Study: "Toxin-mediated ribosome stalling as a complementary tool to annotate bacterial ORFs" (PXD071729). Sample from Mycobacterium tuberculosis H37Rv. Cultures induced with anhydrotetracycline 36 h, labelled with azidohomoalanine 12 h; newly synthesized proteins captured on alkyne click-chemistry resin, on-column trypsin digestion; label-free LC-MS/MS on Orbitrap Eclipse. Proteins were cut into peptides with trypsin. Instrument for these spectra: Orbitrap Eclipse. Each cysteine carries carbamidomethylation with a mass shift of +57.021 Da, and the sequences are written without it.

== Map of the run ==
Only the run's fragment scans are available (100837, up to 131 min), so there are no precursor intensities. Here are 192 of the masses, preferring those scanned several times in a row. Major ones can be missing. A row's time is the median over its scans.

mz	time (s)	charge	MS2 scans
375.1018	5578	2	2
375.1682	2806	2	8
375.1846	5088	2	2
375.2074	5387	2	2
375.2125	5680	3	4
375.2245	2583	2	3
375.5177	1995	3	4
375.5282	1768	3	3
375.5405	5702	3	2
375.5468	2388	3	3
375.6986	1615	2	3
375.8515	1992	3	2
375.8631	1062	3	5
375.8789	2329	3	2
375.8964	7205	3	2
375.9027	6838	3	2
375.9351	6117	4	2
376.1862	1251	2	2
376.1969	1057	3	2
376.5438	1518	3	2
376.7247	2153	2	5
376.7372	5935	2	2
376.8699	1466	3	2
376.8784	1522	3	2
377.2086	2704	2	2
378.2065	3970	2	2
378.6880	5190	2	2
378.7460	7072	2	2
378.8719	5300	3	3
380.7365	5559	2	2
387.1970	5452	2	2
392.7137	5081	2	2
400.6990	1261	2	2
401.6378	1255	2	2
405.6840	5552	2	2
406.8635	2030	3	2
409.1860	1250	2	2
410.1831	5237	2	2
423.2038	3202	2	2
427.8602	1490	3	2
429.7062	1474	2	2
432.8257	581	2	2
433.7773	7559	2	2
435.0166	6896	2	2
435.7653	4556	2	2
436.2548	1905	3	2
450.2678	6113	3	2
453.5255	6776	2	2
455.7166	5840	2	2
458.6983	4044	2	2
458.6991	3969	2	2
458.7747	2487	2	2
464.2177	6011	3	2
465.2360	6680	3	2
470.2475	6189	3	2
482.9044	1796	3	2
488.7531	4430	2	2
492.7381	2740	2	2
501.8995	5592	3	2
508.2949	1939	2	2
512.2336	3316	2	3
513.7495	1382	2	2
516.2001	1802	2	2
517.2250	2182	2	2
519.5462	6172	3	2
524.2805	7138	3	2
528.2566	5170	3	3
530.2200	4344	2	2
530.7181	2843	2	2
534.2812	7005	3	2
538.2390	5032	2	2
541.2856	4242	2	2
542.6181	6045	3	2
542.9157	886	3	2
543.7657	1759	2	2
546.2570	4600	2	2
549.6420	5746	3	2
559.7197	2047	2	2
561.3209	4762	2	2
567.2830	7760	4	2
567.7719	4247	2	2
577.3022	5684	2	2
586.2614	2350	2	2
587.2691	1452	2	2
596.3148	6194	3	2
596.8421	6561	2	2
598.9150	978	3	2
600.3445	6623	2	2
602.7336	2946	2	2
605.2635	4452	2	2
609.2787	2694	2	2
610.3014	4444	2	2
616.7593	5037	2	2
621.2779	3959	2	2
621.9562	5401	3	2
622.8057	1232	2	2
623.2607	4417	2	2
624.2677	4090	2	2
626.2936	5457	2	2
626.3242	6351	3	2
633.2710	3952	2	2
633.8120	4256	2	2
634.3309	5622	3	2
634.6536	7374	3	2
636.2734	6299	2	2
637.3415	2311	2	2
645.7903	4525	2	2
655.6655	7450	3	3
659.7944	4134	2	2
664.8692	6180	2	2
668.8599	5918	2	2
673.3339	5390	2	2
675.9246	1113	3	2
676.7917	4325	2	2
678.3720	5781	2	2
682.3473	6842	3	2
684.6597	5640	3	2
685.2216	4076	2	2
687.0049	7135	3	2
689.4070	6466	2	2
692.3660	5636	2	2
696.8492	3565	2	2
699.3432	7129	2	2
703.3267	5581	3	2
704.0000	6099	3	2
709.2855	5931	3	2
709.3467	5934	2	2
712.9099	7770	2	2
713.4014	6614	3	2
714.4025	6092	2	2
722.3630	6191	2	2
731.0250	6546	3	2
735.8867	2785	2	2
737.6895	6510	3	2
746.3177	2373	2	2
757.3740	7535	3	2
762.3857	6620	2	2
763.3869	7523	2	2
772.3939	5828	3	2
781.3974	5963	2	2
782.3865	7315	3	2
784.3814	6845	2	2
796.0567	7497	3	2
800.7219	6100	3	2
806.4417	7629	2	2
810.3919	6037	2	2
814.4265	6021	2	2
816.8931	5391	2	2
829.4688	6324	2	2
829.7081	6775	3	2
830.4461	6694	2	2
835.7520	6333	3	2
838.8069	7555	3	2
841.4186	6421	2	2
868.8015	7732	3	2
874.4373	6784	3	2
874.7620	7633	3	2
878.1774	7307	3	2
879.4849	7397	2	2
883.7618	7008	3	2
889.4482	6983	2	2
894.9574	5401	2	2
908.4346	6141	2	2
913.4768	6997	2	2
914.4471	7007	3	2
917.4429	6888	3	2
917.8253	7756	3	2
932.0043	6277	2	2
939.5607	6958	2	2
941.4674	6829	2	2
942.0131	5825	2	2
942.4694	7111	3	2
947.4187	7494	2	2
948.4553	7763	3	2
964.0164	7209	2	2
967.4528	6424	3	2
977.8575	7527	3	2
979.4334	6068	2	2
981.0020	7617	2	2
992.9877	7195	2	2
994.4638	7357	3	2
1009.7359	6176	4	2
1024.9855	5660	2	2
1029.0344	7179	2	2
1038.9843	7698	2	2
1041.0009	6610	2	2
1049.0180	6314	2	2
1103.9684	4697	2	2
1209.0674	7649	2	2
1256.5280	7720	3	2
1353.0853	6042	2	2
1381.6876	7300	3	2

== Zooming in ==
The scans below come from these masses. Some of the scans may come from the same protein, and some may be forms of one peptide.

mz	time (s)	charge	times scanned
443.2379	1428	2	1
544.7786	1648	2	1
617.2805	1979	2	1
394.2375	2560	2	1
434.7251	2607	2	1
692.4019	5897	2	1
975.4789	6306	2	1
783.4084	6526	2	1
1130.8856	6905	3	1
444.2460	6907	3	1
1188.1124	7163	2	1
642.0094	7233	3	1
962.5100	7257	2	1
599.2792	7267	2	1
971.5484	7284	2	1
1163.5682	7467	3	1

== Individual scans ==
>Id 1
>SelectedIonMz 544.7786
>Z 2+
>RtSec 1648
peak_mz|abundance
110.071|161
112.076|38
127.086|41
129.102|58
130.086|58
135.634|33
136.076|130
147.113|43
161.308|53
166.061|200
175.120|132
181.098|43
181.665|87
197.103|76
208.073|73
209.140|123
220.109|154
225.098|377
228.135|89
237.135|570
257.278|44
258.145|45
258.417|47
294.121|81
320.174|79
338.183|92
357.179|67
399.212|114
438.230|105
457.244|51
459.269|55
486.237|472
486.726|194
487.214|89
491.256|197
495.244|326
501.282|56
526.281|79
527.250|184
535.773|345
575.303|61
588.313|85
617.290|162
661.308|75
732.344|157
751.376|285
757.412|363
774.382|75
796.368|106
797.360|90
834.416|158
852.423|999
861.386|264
Matches:
1. VHTYEAVNR: high
Protein: Possible bifunctional enzyme long-chain acyl-CoA synthase and lipase (Rv1683, O33185)
Peak labels: imm H (110.07) | imm Y (136.08) | y1 (175.12) | a2 (209.14) | b2 (237.14) | b3-H2O (320.17) | b3 (338.18) | y4 (459.27) | y8-H2O^2+ (486.24) | y8-NH3^2+ (486.73) | y8^2+ (495.24) | precursor-H2O^2+ (535.77) | y5 (588.31) | y6 (751.38) | y7-H2O (834.42) | y7 (852.42)

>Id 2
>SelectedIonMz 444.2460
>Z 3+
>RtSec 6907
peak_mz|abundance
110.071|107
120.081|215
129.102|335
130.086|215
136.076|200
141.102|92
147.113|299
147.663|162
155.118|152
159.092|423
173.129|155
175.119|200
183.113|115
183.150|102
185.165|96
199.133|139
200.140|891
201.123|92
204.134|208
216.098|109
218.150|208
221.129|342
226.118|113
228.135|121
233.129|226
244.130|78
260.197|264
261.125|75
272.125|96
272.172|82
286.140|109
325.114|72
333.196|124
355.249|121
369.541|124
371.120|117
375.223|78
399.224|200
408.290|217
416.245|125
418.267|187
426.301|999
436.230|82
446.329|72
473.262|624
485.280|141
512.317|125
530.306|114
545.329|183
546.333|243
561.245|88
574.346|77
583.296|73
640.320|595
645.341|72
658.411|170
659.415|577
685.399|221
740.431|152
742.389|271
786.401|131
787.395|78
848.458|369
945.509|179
Matches:
1. [Gln->pyro-Glu]-QLHDREALLPR: fairly high
Protein: Possible bifunctional enzyme long-chain acyl-CoA synthase and lipase (Rv1683, O33185)
Peak labels: imm H (110.07) | y1 (175.12) | y2 (272.17) | y9^3+ (369.54) | y8^2+ (485.28)

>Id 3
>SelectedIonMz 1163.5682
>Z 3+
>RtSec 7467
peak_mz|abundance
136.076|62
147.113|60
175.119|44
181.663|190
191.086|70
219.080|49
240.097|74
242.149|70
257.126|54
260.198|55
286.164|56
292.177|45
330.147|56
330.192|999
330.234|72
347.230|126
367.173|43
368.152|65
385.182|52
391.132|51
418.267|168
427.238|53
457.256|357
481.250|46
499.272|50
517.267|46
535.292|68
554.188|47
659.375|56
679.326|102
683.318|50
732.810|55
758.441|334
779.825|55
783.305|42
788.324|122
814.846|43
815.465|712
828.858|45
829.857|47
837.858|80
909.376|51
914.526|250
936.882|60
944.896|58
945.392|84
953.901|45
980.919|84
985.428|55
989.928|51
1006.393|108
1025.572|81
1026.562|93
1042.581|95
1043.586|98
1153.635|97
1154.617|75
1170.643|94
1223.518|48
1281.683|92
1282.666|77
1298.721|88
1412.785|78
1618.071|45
Matches:
1. SMGDYLDSHPETNQVMTAVLQQQVGPGSVASLK with an M+1 precursor: high
Protein: Heme-binding protein Rv0203 (Rv0203, I6X8R5)
Peak labels: imm Y (136.08) | y1 (147.11) | a2 (191.09) | b2 (219.08) | internal-LQ (242.15) | internal-QQ (257.13) | y2 (260.20) | y3 (347.23) | internal-QQQ (385.18) | b4 (391.13) | y4 (418.27) | b5 (554.19) | y8 (758.44) | b14^2+ (788.32) | y9 (815.47) | b15-H2O^2+ (828.86) | b15^2+ (837.86) | y10 (914.53) | b17-H2O^2+ (944.90) | b17-NH3^2+ (945.39) | b17^2+ (953.90) | b18-NH3^2+ (980.92) | b9 (1006.39) | y11-NH3 (1025.57) | y11 (1042.58) | y11 13C (1043.59) | y12-NH3 (1153.64) | y12 (1170.64) | y13-NH3 (1281.68) | y13 (1298.72)

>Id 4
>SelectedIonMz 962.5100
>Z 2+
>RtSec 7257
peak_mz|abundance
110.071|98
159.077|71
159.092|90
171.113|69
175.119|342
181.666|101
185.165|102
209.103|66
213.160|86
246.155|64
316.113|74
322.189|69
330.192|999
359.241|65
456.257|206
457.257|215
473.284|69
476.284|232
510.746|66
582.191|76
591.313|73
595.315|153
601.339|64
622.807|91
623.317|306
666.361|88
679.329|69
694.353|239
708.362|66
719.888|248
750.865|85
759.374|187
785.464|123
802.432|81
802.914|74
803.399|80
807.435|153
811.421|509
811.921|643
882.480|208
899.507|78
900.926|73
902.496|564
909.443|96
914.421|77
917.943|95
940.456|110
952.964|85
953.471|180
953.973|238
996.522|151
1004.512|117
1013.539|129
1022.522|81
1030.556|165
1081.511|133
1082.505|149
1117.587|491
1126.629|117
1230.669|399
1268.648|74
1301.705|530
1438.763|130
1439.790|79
Matches:
1. VASDLHALSQPLTDLSTR: high
Protein: Heme-binding protein Rv0203 (Rv0203, I6X8R5)
Peak labels: imm H (110.07) | b2 (171.11) | y1 (175.12) | internal-LHA (322.19) | y4 (476.28) | y5 (591.31) | b6 (623.32) | a7 (666.36) | b7 (694.35) | y13^2+ (719.89) | b8 (807.44) | y8 (902.50) | b10-H2O (1004.51) | b10 (1022.52) | y9 (1030.56) | y10 (1117.59) | y11 (1230.67) | y12 (1301.71) | y13 (1438.76)

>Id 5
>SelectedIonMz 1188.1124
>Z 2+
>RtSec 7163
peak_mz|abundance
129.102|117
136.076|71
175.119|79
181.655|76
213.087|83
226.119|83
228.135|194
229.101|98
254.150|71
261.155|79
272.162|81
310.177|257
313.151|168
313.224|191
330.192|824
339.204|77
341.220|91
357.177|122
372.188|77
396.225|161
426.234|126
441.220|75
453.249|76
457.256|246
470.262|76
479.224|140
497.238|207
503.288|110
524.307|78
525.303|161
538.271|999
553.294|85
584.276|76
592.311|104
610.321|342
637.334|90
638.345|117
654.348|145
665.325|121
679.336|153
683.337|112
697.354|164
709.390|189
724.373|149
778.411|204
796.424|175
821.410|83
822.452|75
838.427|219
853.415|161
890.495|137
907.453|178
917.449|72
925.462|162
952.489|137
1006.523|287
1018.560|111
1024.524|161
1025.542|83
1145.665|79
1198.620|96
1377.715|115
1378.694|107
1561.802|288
Matches:
1. LGGLETGSVPSPSQIVESVPMYK: high
Protein: Possible bifunctional enzyme long-chain acyl-CoA synthase and lipase (Rv1683, O33185)
Peak labels: y1-H2O (129.10) | imm Y (136.08) | b3 (228.14) | y2 (310.18) | internal-PSQ (313.15) | a4 (313.22) | b4 (341.22) | internal-GGLE (357.18) | internal-PSQI (426.23) | y3 (441.22) | b5 (470.26) | internal-PSPSQ (497.24) | internal-PSQIV (525.30) | y4 (538.27) | b7-H2O (610.32) | y5 (637.33) | internal-PSQIVE (654.35) | b8-H2O (697.35) | y6 (724.37) | b9-H2O (796.42) | y7 (853.42) | y8 (952.49) | y12 (1377.72) | y14 (1561.80)

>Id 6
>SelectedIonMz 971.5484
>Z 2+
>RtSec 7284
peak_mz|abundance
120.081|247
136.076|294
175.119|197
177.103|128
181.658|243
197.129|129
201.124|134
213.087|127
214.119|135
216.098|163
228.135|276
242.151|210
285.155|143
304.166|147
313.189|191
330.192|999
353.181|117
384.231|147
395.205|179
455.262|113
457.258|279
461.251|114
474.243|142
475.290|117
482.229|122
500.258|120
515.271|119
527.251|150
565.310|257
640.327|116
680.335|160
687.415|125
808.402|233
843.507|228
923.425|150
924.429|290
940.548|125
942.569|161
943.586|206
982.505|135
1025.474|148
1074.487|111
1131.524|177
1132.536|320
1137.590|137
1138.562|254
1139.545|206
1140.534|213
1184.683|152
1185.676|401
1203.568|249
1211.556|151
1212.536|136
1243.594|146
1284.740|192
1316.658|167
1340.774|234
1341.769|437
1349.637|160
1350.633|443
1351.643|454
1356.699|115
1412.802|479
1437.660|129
Matches:
1. GFVQVAGVNQVGVLLAQSR: fairly high
Protein: Possible bifunctional enzyme long-chain acyl-CoA synthase and lipase (Rv1683, O33185)
Peak labels: imm F (120.08) | y1 (175.12) | a2 (177.10) | b3 (304.17) | y4 (461.25) | y6 (687.42) | y8 (843.51) | y9 (942.57) | b10-H2O (982.51) | y11 (1184.68) | y13 (1340.77)
Likely also present: AAVAAASDGTIALLSYSPDTLDQDFATAR (3+), giving b3 (242.15) | b4 (313.19) | b6 (455.26) | y5 (565.31) | y6 (680.34) | y7 (808.40) | y8 (923.43) | y12 (1349.64)

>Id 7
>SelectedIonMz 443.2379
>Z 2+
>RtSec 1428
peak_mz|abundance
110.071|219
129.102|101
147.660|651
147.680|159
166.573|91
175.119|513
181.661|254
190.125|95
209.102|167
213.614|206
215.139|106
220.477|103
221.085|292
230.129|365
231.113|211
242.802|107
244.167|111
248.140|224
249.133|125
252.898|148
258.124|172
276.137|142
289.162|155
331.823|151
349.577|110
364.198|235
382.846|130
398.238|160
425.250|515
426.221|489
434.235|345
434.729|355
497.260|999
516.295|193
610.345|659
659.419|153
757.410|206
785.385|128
Matches:
1. QFIAHNR: high
Protein: Possible bifunctional enzyme long-chain acyl-CoA synthase and lipase (Rv1683, O33185)
Peak labels: imm H (110.07) | y1 (175.12) | internal-AH (209.10) | a2 (248.14) | y4^2+ (249.13) | b2-H2O (258.12) | b2 (276.14) | y2 (289.16) | y3 (426.22) | precursor-H2O^2+ (434.24) | precursor-NH3^2+ (434.73) | y4 (497.26) | y5 (610.35) | y6 (757.41)

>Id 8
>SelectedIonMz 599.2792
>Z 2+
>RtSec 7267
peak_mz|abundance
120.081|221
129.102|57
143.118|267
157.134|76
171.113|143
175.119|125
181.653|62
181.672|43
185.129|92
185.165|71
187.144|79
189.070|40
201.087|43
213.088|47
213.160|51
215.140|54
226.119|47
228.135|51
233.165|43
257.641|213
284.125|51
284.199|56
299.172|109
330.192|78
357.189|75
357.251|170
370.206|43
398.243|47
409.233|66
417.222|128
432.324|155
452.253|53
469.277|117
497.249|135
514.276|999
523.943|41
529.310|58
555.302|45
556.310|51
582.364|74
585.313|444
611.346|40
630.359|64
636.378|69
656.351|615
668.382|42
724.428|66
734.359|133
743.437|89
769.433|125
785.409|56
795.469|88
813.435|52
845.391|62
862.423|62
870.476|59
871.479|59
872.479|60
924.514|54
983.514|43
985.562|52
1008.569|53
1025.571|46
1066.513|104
Matches:
1. MGFQMMDPLK: high
Protein: Possible bifunctional enzyme long-chain acyl-CoA synthase and lipase (Rv1683, O33185)
Peak labels: imm F (120.08) | y1-H2O (129.10) | b2 (189.07) | y3 (357.25) | y5-H2O (585.31) | y6 (734.36) | y7-NH3 (845.39) | y7 (862.42) | y9 (1066.51)
Likely also present: AVLNAIAAAETLAAPGANR (3+), giving b2 (171.11) | y1 (175.12) | b3 (284.20) | b4 (398.24) | y4 (417.22) | b5 (469.28) | y5 (514.28) | b6 (582.36) | y7 (656.35) | y8 (769.43) | b10 (924.51) | b11 (1025.57)

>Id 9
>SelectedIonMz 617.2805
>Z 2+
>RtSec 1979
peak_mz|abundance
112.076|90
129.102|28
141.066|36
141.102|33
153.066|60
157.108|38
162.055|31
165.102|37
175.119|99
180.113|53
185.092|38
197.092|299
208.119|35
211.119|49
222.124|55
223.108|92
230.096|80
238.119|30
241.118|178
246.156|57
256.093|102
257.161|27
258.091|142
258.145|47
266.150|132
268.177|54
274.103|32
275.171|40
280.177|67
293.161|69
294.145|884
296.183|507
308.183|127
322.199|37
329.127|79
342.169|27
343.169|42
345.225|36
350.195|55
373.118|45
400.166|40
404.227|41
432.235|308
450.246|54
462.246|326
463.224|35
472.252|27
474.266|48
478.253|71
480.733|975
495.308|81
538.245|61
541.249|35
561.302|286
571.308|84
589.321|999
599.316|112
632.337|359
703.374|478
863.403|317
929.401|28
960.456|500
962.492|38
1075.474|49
Matches:
1. ASDPCAASEVAR: high
Protein: Heme-binding protein Rv0203 (Rv0203, I6X8R5)
Peak labels: b2-H2O (141.07) | y1-H2O (157.11) | y1 (175.12) | y2 (246.16) | b3-H2O (256.09) | b3 (274.10) | internal-PCA (329.13) | y3 (345.23) | internal-DPC (373.12) | internal-PCAA (400.17) | y4 (474.27) | y9^2+ (480.73) | y10^2+ (538.25) | y5 (561.30) | y6 (632.34) | y7 (703.37) | y8 (863.40) | y9 (960.46) | y10 (1075.47)

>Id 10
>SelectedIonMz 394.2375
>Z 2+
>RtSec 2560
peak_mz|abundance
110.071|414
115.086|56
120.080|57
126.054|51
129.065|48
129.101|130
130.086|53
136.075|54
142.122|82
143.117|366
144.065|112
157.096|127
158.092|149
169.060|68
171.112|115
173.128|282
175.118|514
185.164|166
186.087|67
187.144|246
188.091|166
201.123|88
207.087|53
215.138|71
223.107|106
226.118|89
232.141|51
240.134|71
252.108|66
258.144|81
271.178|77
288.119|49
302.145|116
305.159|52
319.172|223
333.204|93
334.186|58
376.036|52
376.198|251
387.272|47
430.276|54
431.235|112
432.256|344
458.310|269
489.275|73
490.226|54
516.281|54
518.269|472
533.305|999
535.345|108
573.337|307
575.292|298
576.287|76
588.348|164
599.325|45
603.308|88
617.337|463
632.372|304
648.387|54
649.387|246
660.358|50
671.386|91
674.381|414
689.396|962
Matches:
1. ITDAVIR: high
Protein: Possible conserved transmembrane protein (Rv0473, I6Y3V3)
Peak labels: y1-NH3 (158.09) | y1 (175.12) | a2 (187.14) | b2 (215.14) | y2-NH3 (271.18) | y3 (387.27) | y4 (458.31) | y5 (573.34) | y6 (674.38)
Likely also present: VGVTLSGR (2+), giving b2 (157.10) | y2 (232.14) | y3 (319.17) | y4 (432.26) | y5 (533.31) | y6 (632.37) | y7 (689.40)

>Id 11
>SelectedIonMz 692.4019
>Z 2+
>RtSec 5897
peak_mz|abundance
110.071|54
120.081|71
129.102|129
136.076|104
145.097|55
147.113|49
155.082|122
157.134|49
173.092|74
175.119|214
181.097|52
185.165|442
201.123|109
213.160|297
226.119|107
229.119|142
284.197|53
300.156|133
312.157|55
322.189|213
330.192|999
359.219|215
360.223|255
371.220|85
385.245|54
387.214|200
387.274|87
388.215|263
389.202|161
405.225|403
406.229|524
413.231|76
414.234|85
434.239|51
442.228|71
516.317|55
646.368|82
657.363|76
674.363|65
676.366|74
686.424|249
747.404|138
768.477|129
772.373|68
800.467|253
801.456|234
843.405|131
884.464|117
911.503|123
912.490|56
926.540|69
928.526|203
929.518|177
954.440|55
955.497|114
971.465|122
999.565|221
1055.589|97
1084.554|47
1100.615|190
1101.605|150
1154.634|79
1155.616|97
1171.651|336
Matches:
1. LVATAQNGLEVLR: high
Protein: Possible bifunctional enzyme long-chain acyl-CoA synthase and lipase (Rv1683, O33185)
Peak labels: y1 (175.12) | a2 (185.17) | b2 (213.16) | b3 (284.20) | internal-GLE (300.16) | b4 (385.25) | y3 (387.27) | y4 (516.32) | y6 (686.42) | y7 (800.47) | y8-NH3 (911.50) | y8 (928.53) | y9 (999.57) | y10 (1100.62) | y11-NH3 (1154.63) | y11 (1171.65)
Likely also present: LTDVAHAIETGTR (2+), giving y4 (434.24) | y6 (676.37) | y7 (747.40) | y8 (884.46) | y9 (955.50)

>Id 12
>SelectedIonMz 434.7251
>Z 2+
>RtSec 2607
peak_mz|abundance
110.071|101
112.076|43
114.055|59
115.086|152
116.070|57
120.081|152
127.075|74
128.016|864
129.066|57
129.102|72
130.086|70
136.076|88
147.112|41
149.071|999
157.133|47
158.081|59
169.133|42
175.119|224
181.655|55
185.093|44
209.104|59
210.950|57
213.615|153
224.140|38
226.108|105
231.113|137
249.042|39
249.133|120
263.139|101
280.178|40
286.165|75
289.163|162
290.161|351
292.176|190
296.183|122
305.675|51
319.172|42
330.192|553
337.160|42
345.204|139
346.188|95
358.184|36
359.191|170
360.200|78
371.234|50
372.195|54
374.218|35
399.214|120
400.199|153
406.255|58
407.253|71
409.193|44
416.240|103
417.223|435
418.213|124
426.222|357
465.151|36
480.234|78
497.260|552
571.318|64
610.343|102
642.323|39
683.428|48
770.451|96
Compared with scan 7, this peptide measures about 17.03 Da lighter. Recurring here: scan 7's y1, y2, y3, y4, y4^2+ and y5.
Matches:
1. [Gln->pyro-Glu]-QFIAHNR: high
Protein: Possible bifunctional enzyme long-chain acyl-CoA synthase and lipase (Rv1683, O33185)
Peak labels: imm H (110.07) | imm F (120.08) | y1 (175.12) | a2 (231.11) | y4^2+ (249.13) | y2 (289.16) | y5^2+ (305.68) | b3 (372.20) | y3-NH3 (409.19) | y3 (426.22) | y4-NH3 (480.23) | y4 (497.26) | y5 (610.34)

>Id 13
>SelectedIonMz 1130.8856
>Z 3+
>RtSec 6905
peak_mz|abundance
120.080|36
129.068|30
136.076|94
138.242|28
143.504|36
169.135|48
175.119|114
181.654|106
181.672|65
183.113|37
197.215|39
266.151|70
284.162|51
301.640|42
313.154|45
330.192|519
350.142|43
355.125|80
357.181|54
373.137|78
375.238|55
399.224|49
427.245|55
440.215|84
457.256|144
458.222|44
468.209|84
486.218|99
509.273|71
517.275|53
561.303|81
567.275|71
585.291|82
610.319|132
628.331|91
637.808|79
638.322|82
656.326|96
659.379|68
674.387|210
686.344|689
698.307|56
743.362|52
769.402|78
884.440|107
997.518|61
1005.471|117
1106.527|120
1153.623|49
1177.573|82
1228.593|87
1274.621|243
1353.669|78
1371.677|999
Matches:
1. EGADIVALDICAPVSGSVTYPPATSEDLGETVR with an M+1 precursor: high
Protein: Uncharacterized NAD-dependent oxidoreductase Rv0687 (Rv0687, P9WGS7)
Peak labels: internal-GA (129.07) | imm Y (136.08) | y1 (175.12) | internal-PPA (266.15) | internal-PVS (284.16) | b4-H2O (355.13) | b4 (373.14) | y3 (375.24) | internal-ADIV (399.22) | a5 (458.22) | b5-H2O (468.21) | b5 (486.22) | y5 (561.30) | b6-H2O (567.28) | b6 (585.29) | a7 (628.33) | y12^2+ (637.81) | b7-H2O (638.32) | b7 (656.33) | y6 (674.39) | y13^2+ (686.34) | b8 (769.40) | b9 (884.44) | b10 (997.52) | y9 (1005.47) | y10 (1106.53) | y11 (1177.57) | b12 (1228.59) | y12 (1274.62) | y13-H2O (1353.67) | y13 (1371.68)

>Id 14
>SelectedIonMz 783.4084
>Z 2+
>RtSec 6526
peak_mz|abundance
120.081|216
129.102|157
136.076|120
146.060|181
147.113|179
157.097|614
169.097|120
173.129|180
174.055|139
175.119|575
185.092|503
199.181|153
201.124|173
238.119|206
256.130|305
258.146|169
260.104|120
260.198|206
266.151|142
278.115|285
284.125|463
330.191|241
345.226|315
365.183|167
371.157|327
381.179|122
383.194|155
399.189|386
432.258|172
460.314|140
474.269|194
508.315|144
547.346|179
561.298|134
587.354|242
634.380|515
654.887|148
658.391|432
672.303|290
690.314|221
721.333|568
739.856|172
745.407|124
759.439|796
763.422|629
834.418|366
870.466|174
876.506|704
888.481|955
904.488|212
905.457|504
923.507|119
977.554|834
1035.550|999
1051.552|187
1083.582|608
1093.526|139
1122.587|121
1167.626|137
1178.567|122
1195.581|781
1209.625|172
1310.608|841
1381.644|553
Matches:
1. WAVSAFGTASTAALGR: fairly high
Protein: Possible bifunctional enzyme long-chain acyl-CoA synthase and lipase (Rv1683, O33185)
Peak labels: imm F (120.08) | y1 (175.12) | y3 (345.23) | y10 (904.49) | y11 (1051.55) | y12 (1122.59) | y13 (1209.63)
Likely also present: SPADCFETALEAVR (2+), giving b2 (185.09) | b3 (256.13) | b4 (371.16) | y4 (474.27) | y5 (587.35) | y6 (658.39) | y7 (759.44) | y8 (888.48) | y9 (1035.55) | y10 (1195.58) | y11 (1310.61) | y12 (1381.64)

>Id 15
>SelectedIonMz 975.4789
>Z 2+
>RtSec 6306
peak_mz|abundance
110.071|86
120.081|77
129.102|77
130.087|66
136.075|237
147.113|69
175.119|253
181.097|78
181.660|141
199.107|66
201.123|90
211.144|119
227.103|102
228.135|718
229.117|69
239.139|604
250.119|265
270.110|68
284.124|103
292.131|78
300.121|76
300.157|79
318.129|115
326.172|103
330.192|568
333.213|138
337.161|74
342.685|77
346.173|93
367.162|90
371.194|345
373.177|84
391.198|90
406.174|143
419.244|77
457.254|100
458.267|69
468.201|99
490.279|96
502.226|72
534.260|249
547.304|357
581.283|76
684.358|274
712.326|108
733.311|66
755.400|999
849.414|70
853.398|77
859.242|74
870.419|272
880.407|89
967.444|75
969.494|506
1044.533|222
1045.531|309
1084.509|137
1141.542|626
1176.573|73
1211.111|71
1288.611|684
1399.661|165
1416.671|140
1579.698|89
Matches: none found

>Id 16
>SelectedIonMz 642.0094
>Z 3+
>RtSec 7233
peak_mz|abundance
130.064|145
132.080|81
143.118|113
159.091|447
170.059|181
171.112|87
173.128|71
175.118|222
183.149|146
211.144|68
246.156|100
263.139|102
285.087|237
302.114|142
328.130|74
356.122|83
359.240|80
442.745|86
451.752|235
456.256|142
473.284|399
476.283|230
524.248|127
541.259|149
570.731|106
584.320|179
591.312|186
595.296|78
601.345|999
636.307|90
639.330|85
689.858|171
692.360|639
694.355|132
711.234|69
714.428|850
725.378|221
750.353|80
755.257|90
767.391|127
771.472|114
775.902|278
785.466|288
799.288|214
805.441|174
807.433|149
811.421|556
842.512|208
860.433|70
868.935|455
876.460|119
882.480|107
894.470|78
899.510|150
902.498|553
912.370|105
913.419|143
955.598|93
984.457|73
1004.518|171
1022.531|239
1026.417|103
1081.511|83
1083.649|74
The same neutral mass as scan 4, in a different charge state and at about the same time. Recurring here: scan 4's b2, b7, b8, b10, y1, y4, y5 and y8.
Matches:
1. VASDLHALSQPLTDLSTR: high
Protein: Heme-binding protein Rv0203 (Rv0203, I6X8R5)
Peak labels: a2 (143.12) | b2 (171.11) | y1 (175.12) | y8-H2O^2+ (442.75) | y8^2+ (451.75) | y4 (476.28) | y5 (591.31) | y6 (692.36) | b7 (694.36) | y7 (805.44) | b8 (807.43) | b9-H2O (876.46) | b9 (894.47) | y8 (902.50) | b10-H2O (1004.52) | b10 (1022.53)

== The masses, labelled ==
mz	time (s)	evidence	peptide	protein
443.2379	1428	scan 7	QFIAHNR	Possible bifunctional enzyme long-chain acyl-CoA synthase and lipase (O33185)
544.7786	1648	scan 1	VHTYEAVNR	Possible bifunctional enzyme long-chain acyl-CoA synthase and lipase (O33185)
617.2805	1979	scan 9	ASDPCAASEVAR	Rv0203
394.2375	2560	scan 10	ITDAVIR	Possible conserved transmembrane protein (I6Y3V3)
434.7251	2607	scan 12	[Gln->pyro-Glu]-QFIAHNR	Possible bifunctional enzyme long-chain acyl-CoA synthase and lipase (O33185)
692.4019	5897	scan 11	LVATAQNGLEVLR	Possible bifunctional enzyme long-chain acyl-CoA synthase and lipase (O33185)
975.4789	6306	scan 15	unknown	-
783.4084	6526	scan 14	WAVSAFGTASTAALGR	Possible bifunctional enzyme long-chain acyl-CoA synthase and lipase (O33185)
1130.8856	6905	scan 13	EGADIVALDICAPVSGSVTYPPATSEDLGETVR with an M+1 precursor	Rv0687
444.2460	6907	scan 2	[Gln->pyro-Glu]-QLHDREALLPR	Possible bifunctional enzyme long-chain acyl-CoA synthase and lipase (O33185)
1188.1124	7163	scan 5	LGGLETGSVPSPSQIVESVPMYK	Possible bifunctional enzyme long-chain acyl-CoA synthase and lipase (O33185)
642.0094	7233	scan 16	VASDLHALSQPLTDLSTR	Rv0203
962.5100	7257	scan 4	VASDLHALSQPLTDLSTR	Rv0203
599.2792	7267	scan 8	MGFQMMDPLK	Possible bifunctional enzyme long-chain acyl-CoA synthase and lipase (O33185)
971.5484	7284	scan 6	GFVQVAGVNQVGVLLAQSR	Possible bifunctional enzyme long-chain acyl-CoA synthase and lipase (O33185)
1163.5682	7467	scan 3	SMGDYLDSHPETNQVMTAVLQQQVGPGSVASLK with an M+1 precursor	Rv0203

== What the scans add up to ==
- Scans 1, 2, 5, 6, 7, 8, 11, 12 and 14: 8 peptides of Possible bifunctional enzyme long-chain acyl-CoA synthase and lipase (Rv1683, O33185). These scans cover residues 16-51, 217-226, 237-247, 273-279, 473-481, 635-650 and 804-822 of its 999 residues.
- Scans 3, 4, 9 and 16: 3 peptides of Heme-binding protein Rv0203 (Rv0203, I6X8R5). These scans cover residues 37-48, 56-88 and 97-114 of its 136 residues.